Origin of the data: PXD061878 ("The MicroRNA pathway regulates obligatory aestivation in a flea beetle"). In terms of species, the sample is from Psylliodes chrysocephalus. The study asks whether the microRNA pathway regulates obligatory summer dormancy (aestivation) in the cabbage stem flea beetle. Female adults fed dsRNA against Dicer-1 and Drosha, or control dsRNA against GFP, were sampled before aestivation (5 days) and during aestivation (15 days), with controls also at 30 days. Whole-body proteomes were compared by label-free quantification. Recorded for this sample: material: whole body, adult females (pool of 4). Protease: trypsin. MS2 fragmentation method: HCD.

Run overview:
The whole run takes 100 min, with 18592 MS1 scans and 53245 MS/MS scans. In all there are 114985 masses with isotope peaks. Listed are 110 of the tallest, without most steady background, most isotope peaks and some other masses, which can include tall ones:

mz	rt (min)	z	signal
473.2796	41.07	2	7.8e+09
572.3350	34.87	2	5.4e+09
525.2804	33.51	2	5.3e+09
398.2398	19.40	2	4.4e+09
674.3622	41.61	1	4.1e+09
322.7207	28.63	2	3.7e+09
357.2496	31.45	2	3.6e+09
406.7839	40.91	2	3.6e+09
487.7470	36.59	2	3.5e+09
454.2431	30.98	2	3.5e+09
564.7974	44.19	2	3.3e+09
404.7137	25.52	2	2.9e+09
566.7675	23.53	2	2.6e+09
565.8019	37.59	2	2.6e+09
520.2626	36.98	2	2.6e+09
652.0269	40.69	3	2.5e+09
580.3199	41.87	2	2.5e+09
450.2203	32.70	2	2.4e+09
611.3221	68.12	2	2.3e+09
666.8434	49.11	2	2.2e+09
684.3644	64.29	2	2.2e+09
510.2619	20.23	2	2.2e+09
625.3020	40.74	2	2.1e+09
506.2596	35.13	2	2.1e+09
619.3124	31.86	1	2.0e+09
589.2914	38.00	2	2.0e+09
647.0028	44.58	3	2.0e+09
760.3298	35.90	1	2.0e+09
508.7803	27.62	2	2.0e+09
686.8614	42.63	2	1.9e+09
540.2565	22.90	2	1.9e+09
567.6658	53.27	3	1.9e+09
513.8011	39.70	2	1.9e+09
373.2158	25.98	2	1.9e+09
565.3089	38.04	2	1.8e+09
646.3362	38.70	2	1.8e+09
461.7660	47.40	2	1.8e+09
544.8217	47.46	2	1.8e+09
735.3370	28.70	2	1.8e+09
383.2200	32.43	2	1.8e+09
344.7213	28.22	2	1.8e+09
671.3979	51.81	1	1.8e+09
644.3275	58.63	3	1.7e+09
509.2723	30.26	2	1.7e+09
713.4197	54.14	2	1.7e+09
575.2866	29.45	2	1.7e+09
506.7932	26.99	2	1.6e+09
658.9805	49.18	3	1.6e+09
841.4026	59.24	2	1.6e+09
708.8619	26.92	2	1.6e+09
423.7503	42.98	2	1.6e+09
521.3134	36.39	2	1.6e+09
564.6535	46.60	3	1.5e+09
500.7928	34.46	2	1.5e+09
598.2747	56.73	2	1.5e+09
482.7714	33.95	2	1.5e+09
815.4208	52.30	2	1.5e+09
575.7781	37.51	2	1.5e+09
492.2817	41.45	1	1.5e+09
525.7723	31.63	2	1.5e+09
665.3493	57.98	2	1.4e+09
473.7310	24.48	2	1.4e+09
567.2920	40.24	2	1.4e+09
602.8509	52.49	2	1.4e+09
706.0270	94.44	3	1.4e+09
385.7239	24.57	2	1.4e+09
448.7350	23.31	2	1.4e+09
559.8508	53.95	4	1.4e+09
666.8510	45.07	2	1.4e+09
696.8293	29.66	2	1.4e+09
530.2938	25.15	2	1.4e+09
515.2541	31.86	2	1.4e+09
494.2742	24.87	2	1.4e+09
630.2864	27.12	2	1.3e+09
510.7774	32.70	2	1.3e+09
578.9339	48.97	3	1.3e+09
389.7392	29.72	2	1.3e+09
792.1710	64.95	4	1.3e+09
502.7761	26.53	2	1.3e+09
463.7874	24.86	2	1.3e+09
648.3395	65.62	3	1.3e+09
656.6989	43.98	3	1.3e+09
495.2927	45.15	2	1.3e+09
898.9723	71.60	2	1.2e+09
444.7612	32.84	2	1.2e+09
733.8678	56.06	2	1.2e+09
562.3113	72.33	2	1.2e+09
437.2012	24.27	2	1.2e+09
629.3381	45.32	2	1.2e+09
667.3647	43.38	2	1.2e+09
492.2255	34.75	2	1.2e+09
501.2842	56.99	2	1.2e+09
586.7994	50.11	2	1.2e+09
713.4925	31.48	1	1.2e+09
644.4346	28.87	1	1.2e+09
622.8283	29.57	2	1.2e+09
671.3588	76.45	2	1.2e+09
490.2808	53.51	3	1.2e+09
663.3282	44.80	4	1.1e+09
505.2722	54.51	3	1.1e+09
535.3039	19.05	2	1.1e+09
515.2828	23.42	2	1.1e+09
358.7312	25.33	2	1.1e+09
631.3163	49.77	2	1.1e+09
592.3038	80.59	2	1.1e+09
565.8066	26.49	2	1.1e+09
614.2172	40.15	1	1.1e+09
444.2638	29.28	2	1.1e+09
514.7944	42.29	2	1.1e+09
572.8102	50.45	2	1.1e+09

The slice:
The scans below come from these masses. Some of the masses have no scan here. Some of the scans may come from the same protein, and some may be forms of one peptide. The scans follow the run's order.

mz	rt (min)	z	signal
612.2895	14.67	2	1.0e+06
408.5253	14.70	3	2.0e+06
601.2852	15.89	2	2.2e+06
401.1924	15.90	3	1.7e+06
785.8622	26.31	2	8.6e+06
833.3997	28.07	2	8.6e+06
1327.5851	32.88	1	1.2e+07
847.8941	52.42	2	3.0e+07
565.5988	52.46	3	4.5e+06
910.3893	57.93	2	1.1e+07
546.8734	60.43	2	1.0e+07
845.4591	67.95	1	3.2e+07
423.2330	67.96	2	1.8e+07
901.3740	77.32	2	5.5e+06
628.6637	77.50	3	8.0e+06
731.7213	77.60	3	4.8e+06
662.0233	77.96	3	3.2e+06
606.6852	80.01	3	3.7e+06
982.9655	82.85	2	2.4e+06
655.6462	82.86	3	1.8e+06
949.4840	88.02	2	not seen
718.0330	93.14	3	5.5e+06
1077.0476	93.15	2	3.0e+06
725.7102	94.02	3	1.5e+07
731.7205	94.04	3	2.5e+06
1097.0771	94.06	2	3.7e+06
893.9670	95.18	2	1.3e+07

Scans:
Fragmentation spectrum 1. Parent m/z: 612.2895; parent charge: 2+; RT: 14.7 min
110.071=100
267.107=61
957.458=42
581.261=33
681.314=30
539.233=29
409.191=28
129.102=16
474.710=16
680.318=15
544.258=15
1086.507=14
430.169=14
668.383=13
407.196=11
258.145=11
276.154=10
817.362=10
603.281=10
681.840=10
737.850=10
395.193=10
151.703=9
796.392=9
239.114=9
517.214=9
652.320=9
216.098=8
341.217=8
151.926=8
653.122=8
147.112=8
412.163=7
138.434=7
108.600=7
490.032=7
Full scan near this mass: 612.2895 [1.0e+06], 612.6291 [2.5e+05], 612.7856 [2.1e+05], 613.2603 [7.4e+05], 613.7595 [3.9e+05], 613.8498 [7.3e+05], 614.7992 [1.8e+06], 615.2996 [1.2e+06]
What it could be:
- HEYLHHMEK: 0.90
Peak annotations: 110.071 (Imm-H), 129.102 (y_1-H2O), 147.112 (y_1), 239.114 (a_2), 258.145 (y_2-H2O), 267.107 (b_2), 276.154 (y_2), 407.196 (y_3), 409.191 (b_6++), 412.163 (b_3-H2O), 430.169 (b_3), 474.710 (b_7++), 539.233 (b_8++), 544.258 (y_4), 603.281 (p-H2O++), 652.320 (a_5), 680.318 (b_5), 681.314 (y_5), 817.362 (b_6), 957.458 (y_7), 1086.507 (y_8)

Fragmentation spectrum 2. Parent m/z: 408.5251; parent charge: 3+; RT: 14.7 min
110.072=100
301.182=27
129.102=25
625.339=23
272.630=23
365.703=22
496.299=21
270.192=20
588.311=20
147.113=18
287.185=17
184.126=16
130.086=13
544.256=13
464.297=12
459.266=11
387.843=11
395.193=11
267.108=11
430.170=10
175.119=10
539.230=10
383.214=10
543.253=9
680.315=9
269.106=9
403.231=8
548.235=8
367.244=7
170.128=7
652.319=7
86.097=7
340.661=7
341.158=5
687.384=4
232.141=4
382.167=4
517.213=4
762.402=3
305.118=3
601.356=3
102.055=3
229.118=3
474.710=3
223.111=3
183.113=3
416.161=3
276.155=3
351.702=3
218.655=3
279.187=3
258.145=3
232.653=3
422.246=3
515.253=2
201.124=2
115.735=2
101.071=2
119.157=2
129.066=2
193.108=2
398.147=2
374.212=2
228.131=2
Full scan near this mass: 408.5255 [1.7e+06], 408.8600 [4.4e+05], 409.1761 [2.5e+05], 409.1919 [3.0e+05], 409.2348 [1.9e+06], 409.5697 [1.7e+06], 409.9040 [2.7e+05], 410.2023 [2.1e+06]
The same neutral mass as scan 1, in a different charge state and at about the same time. The peaks in common include scan 1's b_2, b_3, b_5, b_7++, b_8++, y_1, y_2 and y_4.
What it could be:
- HEYLHHMEK: 0.99
Peak annotations: 86.097 (Imm-L/I), 102.055 (Imm-E), 110.072 (Imm-H), 129.102 (y_1-H2O), 130.086 (y_1-NH3), 147.113 (y_1), 258.145 (y_2-H2O), 267.108 (b_2), 272.630 (y_4++), 276.155 (y_2), 340.661 (b_5++), 341.158 (y_5++), 398.147 (int. HME), 430.170 (b_3), 474.710 (b_7++), 539.230 (b_8++), 543.253 (b_4), 544.256 (y_4), 652.319 (a_5), 680.315 (b_5)

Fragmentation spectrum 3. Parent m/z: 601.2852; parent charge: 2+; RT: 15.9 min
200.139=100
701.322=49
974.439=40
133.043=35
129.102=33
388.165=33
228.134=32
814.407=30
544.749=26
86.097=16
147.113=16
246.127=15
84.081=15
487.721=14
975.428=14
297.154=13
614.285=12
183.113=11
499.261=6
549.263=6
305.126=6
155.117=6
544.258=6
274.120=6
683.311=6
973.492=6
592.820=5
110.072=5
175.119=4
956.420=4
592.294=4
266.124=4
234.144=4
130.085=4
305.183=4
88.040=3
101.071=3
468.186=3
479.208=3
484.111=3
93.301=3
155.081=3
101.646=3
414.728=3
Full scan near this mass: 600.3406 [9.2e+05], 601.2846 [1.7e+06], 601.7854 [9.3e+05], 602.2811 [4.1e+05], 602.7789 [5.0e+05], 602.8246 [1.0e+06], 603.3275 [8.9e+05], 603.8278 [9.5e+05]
What it could be:
- NLC(+57.02)ISN(+0.98)GHASK: 0.99
Peak annotations: 84.081 (Imm-K-NH3), 86.097 (Imm-L/I), 110.072 (Imm-H), 129.102 (y_1-H2O), 130.085 (y_1-NH3), 133.043 (Imm-C(cam)), 147.113 (y_1), 200.139 (a_2), 228.134 (b_2), 234.144 (y_2), 246.127 (int. LC(+57.02)-CO), 266.124 (int. GHA), 274.120 (int. LC(+57.02)), 305.183 (y_3), 388.165 (b_3), 479.208 (y_9-NH3++), 487.721 (y_9++), 499.261 (y_5), 544.258 (y_10++), 614.285 (y_6), 683.311 (y_7-H2O), 701.322 (y_7), 814.407 (y_8), 956.420 (y_9-H2O), 974.439 (y_9)

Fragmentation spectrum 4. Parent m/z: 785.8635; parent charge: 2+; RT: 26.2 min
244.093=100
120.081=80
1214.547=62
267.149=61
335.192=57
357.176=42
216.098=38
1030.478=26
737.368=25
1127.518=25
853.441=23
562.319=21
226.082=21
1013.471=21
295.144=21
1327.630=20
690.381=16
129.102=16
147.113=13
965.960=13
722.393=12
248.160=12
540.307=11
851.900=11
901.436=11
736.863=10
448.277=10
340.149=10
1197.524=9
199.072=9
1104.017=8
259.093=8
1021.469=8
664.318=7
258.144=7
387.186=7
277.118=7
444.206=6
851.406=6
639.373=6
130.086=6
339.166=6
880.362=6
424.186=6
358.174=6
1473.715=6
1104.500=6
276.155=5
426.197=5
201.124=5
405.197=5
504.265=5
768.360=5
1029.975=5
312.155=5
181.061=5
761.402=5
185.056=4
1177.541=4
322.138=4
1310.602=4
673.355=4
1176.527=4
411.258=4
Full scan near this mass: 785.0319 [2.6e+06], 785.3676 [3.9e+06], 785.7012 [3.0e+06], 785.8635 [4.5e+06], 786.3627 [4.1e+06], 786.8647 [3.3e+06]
What it could be:
- NELSNC(+57.02)YQNISTK: 0.99
Peak annotations: 129.102 (y_1-H2O), 130.086 (y_1-NH3), 147.113 (y_1), 201.124 (int. LS), 216.098 (a_2), 226.082 (b_2-H2O), 244.093 (b_2), 248.160 (y_2), 335.192 (y_3), 339.166 (b_3-H2O), 340.149 (b_3-NH3), 357.176 (b_3), 426.197 (b_4-H2O), 444.206 (b_4), 448.277 (y_4), 562.319 (y_5), 664.318 (y_11++), 673.355 (y_6-NH3), 690.381 (y_6), 853.441 (y_7), 1013.471 (y_8), 1127.518 (y_9), 1197.524 (y_10-NH3), 1214.547 (y_10), 1310.602 (y_11-NH3), 1327.630 (y_11)
Probable second peptide in the scan: FFEEVNDPAKNDADEKVEEK [z=3] - 276.155 (y_2), 295.144 (b_2), 405.197 (y_3), 424.186 (b_3), 504.265 (y_4), 761.402 (y_6)

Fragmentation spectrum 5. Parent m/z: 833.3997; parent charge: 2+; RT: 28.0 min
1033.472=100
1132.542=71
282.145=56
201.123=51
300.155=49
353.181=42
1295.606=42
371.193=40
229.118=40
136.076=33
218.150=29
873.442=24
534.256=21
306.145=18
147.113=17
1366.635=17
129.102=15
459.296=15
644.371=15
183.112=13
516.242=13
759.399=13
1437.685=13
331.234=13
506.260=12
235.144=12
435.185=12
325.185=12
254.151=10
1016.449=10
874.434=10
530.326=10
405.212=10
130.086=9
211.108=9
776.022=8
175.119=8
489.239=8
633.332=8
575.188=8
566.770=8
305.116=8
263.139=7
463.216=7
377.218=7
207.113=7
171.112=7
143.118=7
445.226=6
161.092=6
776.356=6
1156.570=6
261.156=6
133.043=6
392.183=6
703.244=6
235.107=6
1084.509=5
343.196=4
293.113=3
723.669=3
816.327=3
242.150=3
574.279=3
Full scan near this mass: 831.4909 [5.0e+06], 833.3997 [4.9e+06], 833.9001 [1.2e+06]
What it could be:
- EVAAYVC(+57.02)NDNAQIAK: 0.99
Peak annotations: 129.102 (y_1-H2O), 130.086 (y_1-NH3), 133.043 (Imm-C(cam)), 136.076 (Imm-Y), 143.118 (int. VA-CO), 147.113 (y_1), 171.112 (int. VA), 201.123 (a_2), 207.113 (int. AY-CO), 211.108 (b_2-H2O), 218.150 (y_2), 229.118 (b_2), 235.107 (int. AY), 235.144 (int. YV-CO), 242.150 (int. QI), 263.139 (int. YV), 282.145 (b_3-H2O), 300.155 (b_3), 306.145 (int. AAY), 331.234 (y_3), 343.196 (a_4), 353.181 (b_4-H2O), 371.193 (b_4), 405.212 (int. VAAY), 459.296 (y_4), 506.260 (a_5), 516.242 (b_5-H2O), 530.326 (y_5), 534.256 (b_5), 566.770 (y_10++), 644.371 (y_6), 759.399 (y_7), 873.442 (y_8), 1016.449 (y_9-NH3), 1033.472 (y_9), 1132.542 (y_10), 1295.606 (y_11), 1366.635 (y_12), 1437.685 (y_13)

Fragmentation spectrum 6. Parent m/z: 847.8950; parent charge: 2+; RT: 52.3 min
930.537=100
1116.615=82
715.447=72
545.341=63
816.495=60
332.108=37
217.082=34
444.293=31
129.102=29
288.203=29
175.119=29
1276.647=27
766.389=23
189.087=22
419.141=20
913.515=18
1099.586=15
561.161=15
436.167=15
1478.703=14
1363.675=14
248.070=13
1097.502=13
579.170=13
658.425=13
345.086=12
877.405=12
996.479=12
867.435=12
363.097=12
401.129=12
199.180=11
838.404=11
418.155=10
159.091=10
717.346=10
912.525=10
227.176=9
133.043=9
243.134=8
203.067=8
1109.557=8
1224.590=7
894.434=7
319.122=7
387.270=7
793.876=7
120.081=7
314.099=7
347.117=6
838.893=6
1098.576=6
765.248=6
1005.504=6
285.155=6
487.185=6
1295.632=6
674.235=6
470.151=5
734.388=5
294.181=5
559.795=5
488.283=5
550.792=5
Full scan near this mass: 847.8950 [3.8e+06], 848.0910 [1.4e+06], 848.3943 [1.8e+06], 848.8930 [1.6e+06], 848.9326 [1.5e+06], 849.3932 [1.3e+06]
What it could be:
- SEDSC(+57.02)WNTGITGVLR: 0.99
Peak annotations: 133.043 (Imm-C(cam)), 159.091 (Imm-W), 175.119 (y_1), 189.087 (a_2), 203.067 (int. DS), 217.082 (b_2), 248.070 (int. SC(+57.02)), 288.203 (y_2), 314.099 (b_3-H2O), 319.122 (int. C(+57.02)W-CO), 332.108 (b_3), 345.086 (int. DSC(+57.02)-H2O), 347.117 (int. C(+57.02)W), 363.097 (int. DSC(+57.02)), 387.270 (y_3), 401.129 (b_4-H2O), 419.141 (b_4), 444.293 (y_4), 545.341 (y_5), 561.161 (b_5-H2O), 579.170 (b_5), 658.425 (y_6), 715.447 (y_7), 765.248 (b_6), 816.495 (y_8), 838.893 (p-H2O++), 912.525 (y_9-H2O), 913.515 (y_9-NH3), 930.537 (y_9), 1099.586 (y_10-NH3), 1116.615 (y_10), 1276.647 (y_11), 1363.675 (y_12), 1478.703 (y_13)

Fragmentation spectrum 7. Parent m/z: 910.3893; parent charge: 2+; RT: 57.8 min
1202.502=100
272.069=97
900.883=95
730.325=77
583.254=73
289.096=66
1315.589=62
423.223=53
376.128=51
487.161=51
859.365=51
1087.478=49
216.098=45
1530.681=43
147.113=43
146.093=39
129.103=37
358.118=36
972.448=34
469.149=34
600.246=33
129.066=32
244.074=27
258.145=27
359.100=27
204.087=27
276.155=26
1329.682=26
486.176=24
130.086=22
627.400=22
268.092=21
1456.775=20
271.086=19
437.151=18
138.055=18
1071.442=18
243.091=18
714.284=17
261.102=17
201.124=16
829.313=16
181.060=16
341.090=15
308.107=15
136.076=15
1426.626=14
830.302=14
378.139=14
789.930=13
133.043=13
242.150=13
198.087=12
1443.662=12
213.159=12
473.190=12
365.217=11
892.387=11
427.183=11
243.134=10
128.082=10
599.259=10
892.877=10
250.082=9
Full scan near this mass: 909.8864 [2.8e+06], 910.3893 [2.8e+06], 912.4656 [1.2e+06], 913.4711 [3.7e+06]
What it could be:
- QC(+57.02)SQLDDLEFC(+57.02)FEK via the M+1 peak: 0.99
Peak annotations: 129.103 (y_1-H2O), 130.086 (y_1-NH3), 133.043 (Imm-C(cam)), 147.113 (y_1), 198.087 (int. SQ-H2O), 216.098 (int. SQ), 242.150 (int. QL), 243.134 (int. LE), 258.145 (y_2-H2O), 261.102 (a_2), 271.086 (b_2-H2O), 272.069 (b_2-NH3), 276.155 (y_2), 289.096 (b_2), 308.107 (int. FC(+57.02)), 358.118 (b_3-H2O), 359.100 (b_3-NH3), 376.128 (b_3), 423.223 (y_3), 437.151 (int. EFC(+57.02)), 473.190 (int. DDLE), 486.176 (b_4-H2O), 487.161 (b_4-NH3), 583.254 (y_4), 599.259 (b_5-H2O), 600.246 (b_5-NH3), 714.284 (b_6-H2O), 730.325 (y_5), 829.313 (b_7-H2O), 830.302 (b_7-NH3), 859.365 (y_6), 900.883 (p-H2O++), 972.448 (y_7), 1071.442 (b_9-H2O), 1087.478 (y_8), 1202.502 (y_9), 1315.589 (y_10), 1426.626 (y_11-NH3), 1530.681 (y_12)

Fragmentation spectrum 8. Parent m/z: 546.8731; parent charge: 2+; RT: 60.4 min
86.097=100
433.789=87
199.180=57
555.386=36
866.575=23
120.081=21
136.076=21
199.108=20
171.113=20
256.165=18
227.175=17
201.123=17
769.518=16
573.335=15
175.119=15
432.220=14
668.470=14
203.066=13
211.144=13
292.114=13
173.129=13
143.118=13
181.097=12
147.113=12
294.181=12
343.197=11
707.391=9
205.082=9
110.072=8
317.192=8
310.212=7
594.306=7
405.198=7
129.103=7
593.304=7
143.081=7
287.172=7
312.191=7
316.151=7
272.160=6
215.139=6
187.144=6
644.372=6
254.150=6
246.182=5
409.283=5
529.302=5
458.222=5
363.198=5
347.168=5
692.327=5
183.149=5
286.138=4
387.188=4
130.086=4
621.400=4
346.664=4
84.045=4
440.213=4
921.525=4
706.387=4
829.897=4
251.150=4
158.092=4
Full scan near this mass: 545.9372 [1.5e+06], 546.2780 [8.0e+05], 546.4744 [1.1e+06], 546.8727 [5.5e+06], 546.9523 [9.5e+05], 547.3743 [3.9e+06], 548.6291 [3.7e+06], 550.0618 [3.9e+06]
What it could be:
- LIPTIPIVVK: 0.95
Peak annotations: 86.097 (Imm-L/I), 129.103 (y_1-H2O), 130.086 (y_1-NH3), 147.113 (y_1), 171.113 (int. PT-CO), 181.097 (int. PT-H2O), 183.149 (int. IP-CO), 187.144 (int. TI-CO), 199.108 (int. PT), 199.180 (a_2), 211.144 (int. IP), 215.139 (int. TI), 227.175 (b_2), 246.182 (y_2), 294.181 (int. IPT-H2O), 310.212 (int. PIV), 312.191 (int. IPT), 409.283 (int. PIVV), 433.789 (y_8++), 555.386 (y_5), 621.400 (int. PTIPIV), 668.470 (y_6), 769.518 (y_7), 866.575 (y_8)

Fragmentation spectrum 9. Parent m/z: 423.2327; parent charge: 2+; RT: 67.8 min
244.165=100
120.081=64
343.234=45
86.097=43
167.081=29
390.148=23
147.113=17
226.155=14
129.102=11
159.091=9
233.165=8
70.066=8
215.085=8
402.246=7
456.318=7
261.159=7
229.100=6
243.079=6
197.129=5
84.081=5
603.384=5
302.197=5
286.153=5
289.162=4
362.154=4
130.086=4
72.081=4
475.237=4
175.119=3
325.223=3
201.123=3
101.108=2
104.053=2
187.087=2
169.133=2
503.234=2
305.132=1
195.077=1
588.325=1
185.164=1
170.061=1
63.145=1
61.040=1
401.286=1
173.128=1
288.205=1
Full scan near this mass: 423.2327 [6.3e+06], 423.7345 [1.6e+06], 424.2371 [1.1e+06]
What it could be:
- (-17.03)-QMFLVPK: 0.99
Peak annotations: 70.066 (Imm-P), 72.081 (Imm-V), 84.081 (Imm-K-NH3), 86.097 (Imm-L/I), 101.108 (Imm-K), 104.053 (Imm-M), 120.081 (Imm-F), 129.102 (y_1-H2O), 130.086 (y_1-NH3), 147.113 (y_1), 169.133 (int. VP-CO), 197.129 (int. VP), 215.085 (a_2), 226.155 (y_2-H2O), 233.165 (int. FL-CO), 243.079 (b_2), 244.165 (y_2), 261.159 (int. FL), 302.197 (y_5++), 325.223 (y_3-H2O), 343.234 (y_3), 362.154 (a_3), 390.148 (b_3), 456.318 (y_4), 475.237 (a_4), 503.234 (b_4), 603.384 (y_5)

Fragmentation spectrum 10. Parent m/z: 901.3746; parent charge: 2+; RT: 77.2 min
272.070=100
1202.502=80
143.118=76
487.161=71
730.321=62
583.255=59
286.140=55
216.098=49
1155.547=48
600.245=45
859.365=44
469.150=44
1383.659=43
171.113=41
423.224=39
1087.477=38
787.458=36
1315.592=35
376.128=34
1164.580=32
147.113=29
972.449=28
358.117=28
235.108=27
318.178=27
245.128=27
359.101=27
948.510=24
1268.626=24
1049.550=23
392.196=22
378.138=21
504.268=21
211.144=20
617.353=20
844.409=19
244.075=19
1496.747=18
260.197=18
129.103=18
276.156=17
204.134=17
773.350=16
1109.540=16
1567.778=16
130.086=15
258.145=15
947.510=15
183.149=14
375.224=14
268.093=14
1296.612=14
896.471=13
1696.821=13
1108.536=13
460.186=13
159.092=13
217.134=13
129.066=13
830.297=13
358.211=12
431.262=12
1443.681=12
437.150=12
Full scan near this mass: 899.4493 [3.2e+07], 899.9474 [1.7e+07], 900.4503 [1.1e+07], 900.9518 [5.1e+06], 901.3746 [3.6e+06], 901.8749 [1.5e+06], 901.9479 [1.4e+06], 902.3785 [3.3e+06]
What it could be:
- (-17.03)-QC(+57.02)SQLDDLEFC(+57.02)FEK: 0.99
Peak annotations: 129.103 (y_1-H2O), 130.086 (y_1-NH3), 147.113 (y_1), 216.098 (int. SQ), 244.075 (a_2), 258.145 (y_2-H2O), 272.070 (b_2), 276.156 (y_2), 358.117 (int. C(+57.02)SQ-H2O), 359.101 (b_3), 376.128 (int. C(+57.02)SQ), 423.224 (y_3), 437.150 (int. EFC(+57.02)), 469.150 (b_4-H2O), 487.161 (b_4), 583.255 (y_4), 600.245 (b_5), 730.321 (y_5), 830.297 (b_7), 859.365 (y_6), 972.449 (y_7), 1087.477 (y_8), 1202.502 (y_9), 1315.592 (y_10)

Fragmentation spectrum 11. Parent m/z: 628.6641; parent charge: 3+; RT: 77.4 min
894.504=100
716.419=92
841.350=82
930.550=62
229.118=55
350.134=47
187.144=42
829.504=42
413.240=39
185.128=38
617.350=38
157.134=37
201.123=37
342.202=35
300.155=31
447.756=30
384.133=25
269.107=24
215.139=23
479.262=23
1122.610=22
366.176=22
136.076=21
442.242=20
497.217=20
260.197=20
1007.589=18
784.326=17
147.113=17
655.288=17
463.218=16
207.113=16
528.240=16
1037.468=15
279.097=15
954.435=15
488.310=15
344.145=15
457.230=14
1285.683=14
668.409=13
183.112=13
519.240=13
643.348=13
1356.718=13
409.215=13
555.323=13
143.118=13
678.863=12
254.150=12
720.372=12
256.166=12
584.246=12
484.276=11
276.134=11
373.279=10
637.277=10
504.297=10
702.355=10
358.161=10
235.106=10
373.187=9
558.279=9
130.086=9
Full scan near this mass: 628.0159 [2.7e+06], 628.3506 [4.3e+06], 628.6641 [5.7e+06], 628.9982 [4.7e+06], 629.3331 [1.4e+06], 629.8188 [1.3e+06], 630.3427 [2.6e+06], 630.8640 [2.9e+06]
What it could be:
- MHDISAEGITLVEDILK: 0.99
Peak annotations: 130.086 (y_1-NH3), 147.113 (y_1), 183.112 (int. IS-H2O), 187.144 (y_3++), 201.123 (int. IS), 215.139 (int. IT), 229.118 (int. DI), 260.197 (y_2), 269.107 (b_2), 300.155 (int. EGI), 342.202 (int. LVE), 344.145 (int. VED), 358.161 (int. EDI), 366.176 (int. HDI), 373.279 (y_3), 384.133 (b_3), 457.230 (int. LVED), 488.310 (y_4), 497.217 (b_4), 519.240 (b_10-H2O++), 528.240 (b_10++), 584.246 (b_5), 617.350 (y_5), 637.277 (b_6-H2O), 655.288 (b_6), 716.419 (y_6), 784.326 (b_7), 829.504 (y_7), 841.350 (b_8), 930.550 (y_8), 954.435 (b_9), 1037.468 (b_10-H2O)

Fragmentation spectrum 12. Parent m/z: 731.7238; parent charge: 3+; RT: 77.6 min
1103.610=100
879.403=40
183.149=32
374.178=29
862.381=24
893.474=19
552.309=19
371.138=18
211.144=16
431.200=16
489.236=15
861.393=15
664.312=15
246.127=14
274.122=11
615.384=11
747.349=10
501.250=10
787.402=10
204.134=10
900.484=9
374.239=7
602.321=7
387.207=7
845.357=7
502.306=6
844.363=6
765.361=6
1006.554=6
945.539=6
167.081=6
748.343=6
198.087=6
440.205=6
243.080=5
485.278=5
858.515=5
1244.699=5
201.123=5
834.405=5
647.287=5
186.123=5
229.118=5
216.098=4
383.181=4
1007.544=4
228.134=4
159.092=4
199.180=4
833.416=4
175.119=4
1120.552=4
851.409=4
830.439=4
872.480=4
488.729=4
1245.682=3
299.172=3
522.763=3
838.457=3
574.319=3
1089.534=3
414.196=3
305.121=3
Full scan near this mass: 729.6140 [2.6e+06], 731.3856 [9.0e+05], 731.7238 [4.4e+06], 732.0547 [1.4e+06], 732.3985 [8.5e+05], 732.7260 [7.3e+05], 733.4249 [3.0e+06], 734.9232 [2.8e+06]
What it could be:
- C(+57.02)LLNYTNPLPLYDIQGIGK via the M+1 peak: 0.99
Peak annotations: 183.149 (int. PL-CO), 186.123 (y_2-H2O), 198.087 (int. TN-H2O), 201.123 (int. DI-CO), 204.134 (y_2), 211.144 (int. PL), 216.098 (int. TN), 228.134 (int. LN), 229.118 (int. DI), 246.127 (a_2), 274.122 (b_2), 299.172 (int. IQG), 374.239 (y_4), 387.207 (b_3), 414.196 (int. DIQG), 485.278 (y_5-NH3), 489.236 (int. PLYD), 501.250 (b_4), 552.309 (y_10++), 602.321 (int. PLYDI), 615.384 (y_6), 647.287 (b_5-NH3), 664.312 (b_5), 747.349 (b_6-H2O), 765.361 (b_6), 851.409 (a_7), 861.393 (b_7-H2O), 862.381 (b_7-NH3), 879.403 (b_7), 893.474 (y_8), 1006.554 (y_9), 1089.534 (b_9), 1103.610 (y_10)

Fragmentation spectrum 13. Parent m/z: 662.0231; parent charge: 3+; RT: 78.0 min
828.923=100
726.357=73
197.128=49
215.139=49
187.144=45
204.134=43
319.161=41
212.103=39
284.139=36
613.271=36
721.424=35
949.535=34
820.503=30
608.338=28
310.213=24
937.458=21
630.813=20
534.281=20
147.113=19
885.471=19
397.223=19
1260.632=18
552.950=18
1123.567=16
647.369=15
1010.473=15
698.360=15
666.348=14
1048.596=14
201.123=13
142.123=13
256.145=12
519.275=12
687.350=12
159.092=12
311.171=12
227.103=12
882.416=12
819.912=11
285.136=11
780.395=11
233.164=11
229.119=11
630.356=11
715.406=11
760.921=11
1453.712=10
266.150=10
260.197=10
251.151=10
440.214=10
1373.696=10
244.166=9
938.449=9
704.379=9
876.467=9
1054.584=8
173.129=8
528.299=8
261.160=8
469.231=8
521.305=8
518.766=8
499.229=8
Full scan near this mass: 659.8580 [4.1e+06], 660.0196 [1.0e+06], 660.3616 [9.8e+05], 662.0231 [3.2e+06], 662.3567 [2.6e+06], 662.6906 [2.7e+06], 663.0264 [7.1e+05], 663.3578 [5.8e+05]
What it could be:
- ITIPWLHIQTDFSLN(+0.98)GK: 0.99
Peak annotations: 147.113 (y_1), 159.092 (Imm-W), 173.129 (int. SL-CO), 187.144 (a_2), 197.128 (b_2-H2O), 201.123 (int. SL), 204.134 (y_2), 215.139 (b_2), 229.119 (int. LN(+0.98)), 251.151 (int. LH), 256.145 (int. PW-CO), 284.139 (int. PW), 310.213 (b_3-H2O), 319.161 (y_3), 397.223 (int. IPW), 519.275 (y_5), 534.281 (int. PWLH), 552.950 (y_14+++), 630.813 (y_11++), 647.369 (int. PWLHI), 666.348 (y_6), 687.350 (y_12++), 780.395 (y_13++), 819.912 (y_14-H2O++), 828.923 (y_14++), 876.467 (y_15-H2O++), 882.416 (y_8), 885.471 (y_15++), 1010.473 (y_9), 1123.567 (y_10), 1260.632 (y_11), 1373.696 (y_12)

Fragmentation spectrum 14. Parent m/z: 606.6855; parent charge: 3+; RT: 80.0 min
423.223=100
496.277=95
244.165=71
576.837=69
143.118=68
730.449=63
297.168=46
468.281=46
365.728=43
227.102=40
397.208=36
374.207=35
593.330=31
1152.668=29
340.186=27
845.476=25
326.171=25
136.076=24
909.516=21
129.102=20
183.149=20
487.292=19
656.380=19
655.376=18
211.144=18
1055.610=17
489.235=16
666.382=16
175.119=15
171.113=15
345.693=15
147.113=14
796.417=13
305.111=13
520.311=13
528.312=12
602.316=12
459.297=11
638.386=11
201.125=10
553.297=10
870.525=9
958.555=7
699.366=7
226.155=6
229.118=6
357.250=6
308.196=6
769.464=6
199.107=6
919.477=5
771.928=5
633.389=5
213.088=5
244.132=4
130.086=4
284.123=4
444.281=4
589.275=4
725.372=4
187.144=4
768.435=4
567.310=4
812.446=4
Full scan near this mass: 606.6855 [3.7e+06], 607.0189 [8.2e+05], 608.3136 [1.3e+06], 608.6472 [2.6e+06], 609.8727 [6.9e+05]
What it could be:
- GIPELGVPPLDPLYIPK: 0.99
Peak annotations: 129.102 (y_1-H2O), 130.086 (y_1-NH3), 136.076 (Imm-Y), 143.118 (a_2), 147.113 (y_1), 171.113 (b_2), 183.149 (int. IP-CO), 199.107 (int. PE-CO), 201.125 (int. LD-CO), 211.144 (int. IP), 213.088 (int. DP), 226.155 (y_2-H2O), 227.102 (int. PE), 229.118 (int. LD), 244.165 (y_2), 308.196 (int. PPL), 326.171 (int. PLD), 340.186 (int. IPE), 357.250 (y_3), 365.728 (y_6++), 374.207 (int. PLY), 397.208 (b_4), 423.223 (int. PPLD), 487.292 (int. PLYI), 489.235 (int. DPLY), 496.277 (int. PELGV), 520.311 (y_4), 528.312 (y_9++), 567.310 (b_6), 576.837 (y_10++), 593.330 (int. PELGVP), 638.386 (a_7), 666.382 (b_7), 699.366 (int. PLDPLY), 730.449 (y_6), 845.476 (y_7), 958.555 (y_8), 1055.610 (y_9), 1152.668 (y_10)

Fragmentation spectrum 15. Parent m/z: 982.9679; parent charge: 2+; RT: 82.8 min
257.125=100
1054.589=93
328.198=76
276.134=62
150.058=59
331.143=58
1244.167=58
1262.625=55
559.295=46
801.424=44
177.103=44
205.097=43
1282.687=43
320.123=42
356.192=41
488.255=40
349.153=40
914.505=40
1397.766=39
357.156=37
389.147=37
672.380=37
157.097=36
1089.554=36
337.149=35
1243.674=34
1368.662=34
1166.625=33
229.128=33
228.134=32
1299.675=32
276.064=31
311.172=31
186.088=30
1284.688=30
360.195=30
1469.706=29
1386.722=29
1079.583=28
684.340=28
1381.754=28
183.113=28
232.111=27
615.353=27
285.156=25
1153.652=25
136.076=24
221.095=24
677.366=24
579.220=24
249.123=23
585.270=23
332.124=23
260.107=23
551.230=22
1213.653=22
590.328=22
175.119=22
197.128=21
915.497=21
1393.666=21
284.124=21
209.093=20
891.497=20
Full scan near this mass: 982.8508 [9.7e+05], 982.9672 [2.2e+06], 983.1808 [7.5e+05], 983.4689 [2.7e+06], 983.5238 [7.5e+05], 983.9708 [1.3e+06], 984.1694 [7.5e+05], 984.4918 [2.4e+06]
What it could be:
- GFDC(+57.02)VSPLLHELTFQAM: 0.99
Peak annotations: 150.058 (y_1), 177.103 (a_2), 205.097 (b_2), 221.095 (y_2), 320.123 (b_3), 331.143 (y_3-H2O), 332.124 (y_3-NH3), 349.153 (y_3), 551.230 (a_5), 579.220 (b_5), 590.328 (int. PLLHE), 1299.675 (y_11), 1368.662 (b_12), 1469.706 (b_13)

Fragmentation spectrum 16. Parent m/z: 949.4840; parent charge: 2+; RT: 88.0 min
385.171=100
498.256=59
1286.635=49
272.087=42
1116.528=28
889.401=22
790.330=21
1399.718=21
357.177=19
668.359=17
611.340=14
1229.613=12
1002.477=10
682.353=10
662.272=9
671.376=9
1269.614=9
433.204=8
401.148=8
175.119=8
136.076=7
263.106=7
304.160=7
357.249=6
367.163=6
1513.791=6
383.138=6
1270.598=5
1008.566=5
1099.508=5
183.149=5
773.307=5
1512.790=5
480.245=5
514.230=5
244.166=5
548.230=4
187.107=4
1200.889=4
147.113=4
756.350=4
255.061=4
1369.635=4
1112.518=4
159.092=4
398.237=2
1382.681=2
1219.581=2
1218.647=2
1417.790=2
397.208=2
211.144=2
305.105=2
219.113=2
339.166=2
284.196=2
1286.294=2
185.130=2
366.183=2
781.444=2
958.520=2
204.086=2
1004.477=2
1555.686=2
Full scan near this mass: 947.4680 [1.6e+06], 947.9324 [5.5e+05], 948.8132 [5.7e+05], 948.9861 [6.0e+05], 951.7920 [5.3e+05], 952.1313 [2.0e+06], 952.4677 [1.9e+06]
What it could be: not identified

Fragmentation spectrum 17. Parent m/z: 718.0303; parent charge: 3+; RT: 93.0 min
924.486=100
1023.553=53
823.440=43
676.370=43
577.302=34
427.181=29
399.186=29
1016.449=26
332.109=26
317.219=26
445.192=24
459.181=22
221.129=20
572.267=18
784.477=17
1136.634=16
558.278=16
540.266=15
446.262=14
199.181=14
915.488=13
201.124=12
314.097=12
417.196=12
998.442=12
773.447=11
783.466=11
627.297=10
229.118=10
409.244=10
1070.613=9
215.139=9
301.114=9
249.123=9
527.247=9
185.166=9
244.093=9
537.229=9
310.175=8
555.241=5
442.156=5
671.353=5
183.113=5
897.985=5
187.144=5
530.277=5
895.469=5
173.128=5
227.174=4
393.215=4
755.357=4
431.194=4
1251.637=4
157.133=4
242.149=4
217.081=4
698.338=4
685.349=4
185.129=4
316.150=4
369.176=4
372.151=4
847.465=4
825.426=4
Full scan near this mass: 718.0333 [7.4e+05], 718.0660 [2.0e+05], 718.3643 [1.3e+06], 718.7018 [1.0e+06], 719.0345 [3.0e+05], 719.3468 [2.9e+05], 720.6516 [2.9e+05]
What it could be:
- ESDILSAGNELVTFVMEGIK: 0.99
Peak annotations: 173.128 (int. LS-CO), 183.113 (int. LS-H2O), 199.181 (int. IL-CO), 201.124 (int. LS), 217.081 (b_2), 221.129 (int. TF-CO), 227.174 (int. IL), 229.118 (int. DI), 244.093 (int. NE), 249.123 (int. TF), 301.114 (int. GNE), 314.097 (b_3-H2O), 316.150 (int. SDI), 317.219 (y_3), 332.109 (b_3), 372.151 (int. AGNE), 417.196 (a_4), 427.181 (b_4-H2O), 431.194 (int. MEGI), 445.192 (b_4), 446.262 (y_4), 540.266 (b_5-H2O), 558.278 (b_5), 577.302 (y_5), 627.297 (b_6-H2O), 676.370 (y_6), 698.338 (b_7-H2O), 755.357 (b_8-H2O), 823.440 (y_7), 924.486 (y_8), 998.442 (b_10-H2O), 1016.449 (b_10), 1023.553 (y_9), 1136.634 (y_10)

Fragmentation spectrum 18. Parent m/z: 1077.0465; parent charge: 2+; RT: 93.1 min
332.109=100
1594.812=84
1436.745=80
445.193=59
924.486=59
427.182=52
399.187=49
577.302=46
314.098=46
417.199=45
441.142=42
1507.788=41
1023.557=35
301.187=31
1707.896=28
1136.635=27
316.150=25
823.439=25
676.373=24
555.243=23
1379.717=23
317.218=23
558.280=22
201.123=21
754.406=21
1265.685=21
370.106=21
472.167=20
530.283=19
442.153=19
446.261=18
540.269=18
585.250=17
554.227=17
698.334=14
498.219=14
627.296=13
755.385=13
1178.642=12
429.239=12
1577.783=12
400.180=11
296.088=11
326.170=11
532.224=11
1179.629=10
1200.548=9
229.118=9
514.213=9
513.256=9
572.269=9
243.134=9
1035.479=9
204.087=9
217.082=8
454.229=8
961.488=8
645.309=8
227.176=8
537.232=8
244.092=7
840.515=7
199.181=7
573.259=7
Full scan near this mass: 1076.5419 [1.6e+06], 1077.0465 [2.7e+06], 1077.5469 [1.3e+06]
What it could be:
- ESDILSAGNELVTFVMEGIK via the M+1 peak: 0.99
Peak annotations: 199.181 (int. IL-CO), 201.123 (int. LS), 217.082 (b_2), 227.176 (int. IL), 229.118 (int. DI), 243.134 (int. EL), 244.092 (int. NE), 314.098 (b_3-H2O), 316.150 (int. SDI), 317.218 (y_3), 332.109 (b_3), 417.199 (a_4), 427.182 (b_4-H2O), 429.239 (y_4-NH3), 445.193 (b_4), 446.261 (y_4), 530.283 (a_5), 540.269 (b_5-H2O), 558.280 (b_5), 577.302 (y_5), 627.296 (b_6-H2O), 645.309 (b_6), 676.373 (y_6), 698.334 (b_7-H2O), 823.439 (y_7), 924.486 (y_8), 1023.557 (y_9), 1136.635 (y_10), 1265.685 (y_11), 1379.717 (y_12), 1436.745 (y_13), 1507.788 (y_14), 1577.783 (y_15-NH3), 1594.812 (y_15), 1707.896 (y_16)

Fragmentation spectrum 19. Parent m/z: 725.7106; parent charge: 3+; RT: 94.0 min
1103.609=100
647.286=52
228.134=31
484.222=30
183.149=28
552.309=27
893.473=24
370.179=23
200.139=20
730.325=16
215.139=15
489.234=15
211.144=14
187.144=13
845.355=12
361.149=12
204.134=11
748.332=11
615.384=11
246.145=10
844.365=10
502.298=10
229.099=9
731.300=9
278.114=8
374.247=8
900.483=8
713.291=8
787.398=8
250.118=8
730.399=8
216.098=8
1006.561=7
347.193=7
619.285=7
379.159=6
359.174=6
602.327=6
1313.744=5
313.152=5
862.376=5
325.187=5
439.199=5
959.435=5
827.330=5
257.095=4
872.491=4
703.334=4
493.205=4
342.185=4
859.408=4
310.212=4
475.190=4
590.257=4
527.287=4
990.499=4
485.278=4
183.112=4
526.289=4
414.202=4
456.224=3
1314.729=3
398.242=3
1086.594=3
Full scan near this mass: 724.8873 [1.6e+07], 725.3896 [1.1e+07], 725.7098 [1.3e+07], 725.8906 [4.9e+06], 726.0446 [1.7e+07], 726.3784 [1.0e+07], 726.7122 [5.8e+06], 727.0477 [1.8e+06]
What it could be:
- C(+39.99)LLNYTNPLPLYDIQGIGK: 0.75
Peak annotations: 183.149 (int. PL-CO), 200.139 (int. LN-CO), 204.134 (y_2), 211.144 (int. PL), 216.098 (int. TN), 228.134 (int. LN), 229.099 (a_2), 250.118 (int. NY-CO), 257.095 (b_2), 278.114 (int. NY), 313.152 (int. TNP), 325.187 (int. NPL), 342.185 (a_3), 361.149 (int. NYT-H2O), 370.179 (b_3), 379.159 (int. NYT), 456.224 (a_4), 484.222 (b_4), 489.234 (int. PLYD), 493.205 (int. NYTN), 502.298 (y_5), 552.309 (y_10++), 615.384 (y_6), 647.286 (b_5), 730.325 (b_6-H2O), 731.300 (b_6-NH3), 748.332 (b_6), 844.365 (b_7-H2O), 845.355 (b_7-NH3), 862.376 (b_7), 893.473 (y_8), 959.435 (b_8), 1006.561 (y_9), 1103.609 (y_10), 1313.744 (y_12)

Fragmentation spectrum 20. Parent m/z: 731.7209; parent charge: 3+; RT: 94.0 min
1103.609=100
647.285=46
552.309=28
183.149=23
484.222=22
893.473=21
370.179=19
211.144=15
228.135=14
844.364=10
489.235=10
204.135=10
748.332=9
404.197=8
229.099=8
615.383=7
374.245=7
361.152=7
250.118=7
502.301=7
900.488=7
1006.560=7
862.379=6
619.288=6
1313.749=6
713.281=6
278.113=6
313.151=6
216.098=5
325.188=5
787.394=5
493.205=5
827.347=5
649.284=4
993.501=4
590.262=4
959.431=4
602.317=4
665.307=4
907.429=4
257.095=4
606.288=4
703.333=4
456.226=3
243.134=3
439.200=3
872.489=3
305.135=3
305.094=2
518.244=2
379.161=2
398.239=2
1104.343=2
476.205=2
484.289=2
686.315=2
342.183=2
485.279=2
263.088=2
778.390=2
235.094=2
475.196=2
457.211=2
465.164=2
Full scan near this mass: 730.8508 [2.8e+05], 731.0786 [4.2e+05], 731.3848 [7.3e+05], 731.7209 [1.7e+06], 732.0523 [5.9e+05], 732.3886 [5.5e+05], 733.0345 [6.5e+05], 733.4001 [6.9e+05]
What it could be:
- C(+57.02)LLNYTNPLPLYDIQGIGK via the M+1 peak: 0.90
Peak annotations: 183.149 (int. PL-CO), 204.135 (y_2), 211.144 (int. PL), 216.098 (int. TN), 228.135 (int. LN), 250.118 (int. NY-CO), 278.113 (int. NY), 313.151 (int. TNP), 325.188 (int. NPL), 361.152 (int. NYT-H2O), 379.161 (int. NYT), 484.222 (b_4-NH3), 489.235 (int. PLYD), 493.205 (int. NYTN), 502.301 (y_5), 552.309 (y_10++), 602.317 (int. PLYDI), 615.383 (y_6), 647.285 (b_5-NH3), 748.332 (b_6-NH3), 862.379 (b_7-NH3), 893.473 (y_8), 959.431 (b_8-NH3), 1006.560 (y_9), 1103.609 (y_10), 1313.749 (y_12)

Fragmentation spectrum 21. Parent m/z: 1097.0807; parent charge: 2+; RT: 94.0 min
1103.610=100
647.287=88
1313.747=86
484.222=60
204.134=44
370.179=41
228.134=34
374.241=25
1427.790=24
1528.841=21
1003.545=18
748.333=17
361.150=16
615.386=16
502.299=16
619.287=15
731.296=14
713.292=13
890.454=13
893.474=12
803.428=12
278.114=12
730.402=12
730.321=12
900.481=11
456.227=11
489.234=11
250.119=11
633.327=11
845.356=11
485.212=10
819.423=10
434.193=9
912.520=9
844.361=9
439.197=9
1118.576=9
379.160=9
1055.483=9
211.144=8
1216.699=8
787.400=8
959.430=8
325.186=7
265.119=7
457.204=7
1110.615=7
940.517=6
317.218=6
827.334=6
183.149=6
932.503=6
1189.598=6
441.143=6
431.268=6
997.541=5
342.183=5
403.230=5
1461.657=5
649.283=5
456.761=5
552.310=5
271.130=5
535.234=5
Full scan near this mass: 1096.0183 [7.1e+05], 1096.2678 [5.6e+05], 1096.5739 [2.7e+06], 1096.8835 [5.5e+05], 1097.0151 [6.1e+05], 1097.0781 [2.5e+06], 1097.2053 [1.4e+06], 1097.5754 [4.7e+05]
What it could be:
- C(+57.02)LLNYTNPLPLYDIQGIGK via the M+1 peak: 0.99
Peak annotations: 183.149 (int. PL-CO), 204.134 (y_2), 211.144 (int. PL), 228.134 (int. LN), 250.119 (int. NY-CO), 265.119 (int. YT), 278.114 (int. NY), 317.218 (y_3), 325.186 (int. NPL), 361.150 (int. NYT-H2O), 374.241 (y_4), 379.160 (int. NYT), 484.222 (b_4-NH3), 489.234 (int. PLYD), 502.299 (y_5), 552.310 (y_10++), 615.386 (y_6), 647.287 (b_5-NH3), 748.333 (b_6-NH3), 893.474 (y_8), 959.430 (b_8-NH3), 1103.610 (y_10), 1216.699 (y_11), 1313.747 (y_12), 1427.790 (y_13), 1528.841 (y_14)

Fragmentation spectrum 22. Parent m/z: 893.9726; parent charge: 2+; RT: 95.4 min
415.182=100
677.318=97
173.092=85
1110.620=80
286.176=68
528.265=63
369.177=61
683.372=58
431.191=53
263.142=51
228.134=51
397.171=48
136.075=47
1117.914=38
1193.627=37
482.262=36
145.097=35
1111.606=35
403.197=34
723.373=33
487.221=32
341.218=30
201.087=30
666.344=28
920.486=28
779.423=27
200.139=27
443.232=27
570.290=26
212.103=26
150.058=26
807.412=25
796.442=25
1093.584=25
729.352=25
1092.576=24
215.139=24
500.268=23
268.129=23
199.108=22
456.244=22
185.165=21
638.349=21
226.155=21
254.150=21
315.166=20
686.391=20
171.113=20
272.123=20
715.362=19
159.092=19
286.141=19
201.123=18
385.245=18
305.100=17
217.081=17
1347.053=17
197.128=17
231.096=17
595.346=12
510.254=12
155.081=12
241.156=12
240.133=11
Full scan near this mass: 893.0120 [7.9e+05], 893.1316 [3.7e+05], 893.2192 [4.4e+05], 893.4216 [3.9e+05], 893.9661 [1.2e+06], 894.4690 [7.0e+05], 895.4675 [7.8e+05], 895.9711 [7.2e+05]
What it could be:
- NLLDNILSNIPTSEIM: 0.90
Peak annotations: 150.058 (y_1), 200.139 (a_2), 228.134 (b_2), 263.142 (y_2), 268.129 (int. PTS-H2O), 286.141 (int. PTS), 315.166 (int. LSN), 341.218 (b_3), 415.182 (int. PTSE), 456.244 (b_4), 528.265 (int. PTSEI), 570.290 (b_5), 666.344 (b_6-NH3), 677.318 (y_6), 683.372 (b_6), 779.423 (b_7-NH3), 1093.584 (b_10-NH3), 1110.620 (b_10)

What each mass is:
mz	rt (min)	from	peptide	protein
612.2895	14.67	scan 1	HEYLHHMEK	DUF19 domain-containing protein (A0A9P0GD46)
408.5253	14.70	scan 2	HEYLHHMEK	DUF19 domain-containing protein (A0A9P0GD46)
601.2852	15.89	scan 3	NLC(+57.02)ISN(+0.98)GHASK	DUF19 domain-containing protein (A0A9P0GD46)
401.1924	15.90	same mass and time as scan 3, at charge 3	NLC(+57.02)ISN(+0.98)GHASK	DUF19 domain-containing protein (A0A9P0GD46)
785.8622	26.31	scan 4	NELSNC(+57.02)YQNISTK	DUF19 domain-containing protein (A0A9P0GD46)
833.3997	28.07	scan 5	EVAAYVC(+57.02)NDNAQIAK	DUF19 domain-containing protein (A0A9P0GD46)
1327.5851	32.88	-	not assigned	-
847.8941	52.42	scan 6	SEDSC(+57.02)WNTGITGVLR	DUF19 domain-containing protein (A0A9P0GD46)
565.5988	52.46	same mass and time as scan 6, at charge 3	SEDSC(+57.02)WNTGITGVLR	DUF19 domain-containing protein (A0A9P0GD46)
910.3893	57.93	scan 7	QC(+57.02)SQLDDLEFC(+57.02)FEK via the M+1 peak	DUF19 domain-containing protein (A0A9P0GD46)
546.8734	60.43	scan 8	LIPTIPIVVK	Protein FAM98A (A0A9P0G584)
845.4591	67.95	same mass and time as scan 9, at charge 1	(-17.03)-QMFLVPK	DUF19 domain-containing protein (A0A9P0GD46)
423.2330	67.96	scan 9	(-17.03)-QMFLVPK	DUF19 domain-containing protein (A0A9P0GD46)
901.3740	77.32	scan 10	(-17.03)-QC(+57.02)SQLDDLEFC(+57.02)FEK	DUF19 domain-containing protein (A0A9P0GD46)
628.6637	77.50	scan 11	MHDISAEGITLVEDILK	Protein ROP (A0A9P0GIJ9)
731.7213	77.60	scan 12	C(+57.02)LLNYTNPLPLYDIQGIGK via the M+1 peak	DUF19 domain-containing protein (A0A9P0GD46)
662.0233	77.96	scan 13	ITIPWLHIQTDFSLN(+0.98)GK	Hemolymph juvenile hormone binding protein (A0A9P0CGA9)
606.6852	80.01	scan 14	GIPELGVPPLDPLYIPK	Hemolymph juvenile hormone binding protein (A0A9P0CGA9)
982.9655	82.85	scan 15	GFDC(+57.02)VSPLLHELTFQAM	Protein ROP (A0A9P0GIJ9)
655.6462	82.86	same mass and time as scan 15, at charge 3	GFDC(+57.02)VSPLLHELTFQAM	Protein ROP (A0A9P0GIJ9)
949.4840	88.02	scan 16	not assigned	-
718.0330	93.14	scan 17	ESDILSAGNELVTFVMEGIK	omega-amidase (A0A9P0CJT4)
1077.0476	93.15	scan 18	ESDILSAGNELVTFVMEGIK via the M+1 peak	omega-amidase (A0A9P0CJT4)
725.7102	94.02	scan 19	C(+39.99)LLNYTNPLPLYDIQGIGK (uncertain)	DUF19 domain-containing protein (A0A9P0GD46), if the peptide is right
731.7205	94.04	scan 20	C(+57.02)LLNYTNPLPLYDIQGIGK via the M+1 peak	DUF19 domain-containing protein (A0A9P0GD46)
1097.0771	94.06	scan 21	C(+57.02)LLNYTNPLPLYDIQGIGK via the M+1 peak	DUF19 domain-containing protein (A0A9P0GD46)
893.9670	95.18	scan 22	NLLDNILSNIPTSEIM	Hemolymph juvenile hormone binding protein (A0A9P0CGA9)

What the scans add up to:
- Scans 1, 2, 3, 4, 5, 6, 7, 9, 10, 12, 20 and 21: 8 peptides of DUF19 domain-containing protein (PSYICH_LOCUS6243, A0A9P0GD46). These scans cover residues 247-257, 274-289, 509-523, 529-543 and 545-590 of its 607 residues. Scan 19 may belong here too.
- Scans 11 and 15: 2 peptides of Protein ROP (PSYICH_LOCUS11462, A0A9P0GIJ9). These scans cover residues 56-72 and 244-260 of its 593 residues.
- Scans 13, 14 and 22: 3 peptides of Hemolymph juvenile hormone binding protein (PSYICH_LOCUS113, A0A9P0CGA9). These scans cover residues 55-71, 117-133 and 234-249 of its 249 residues.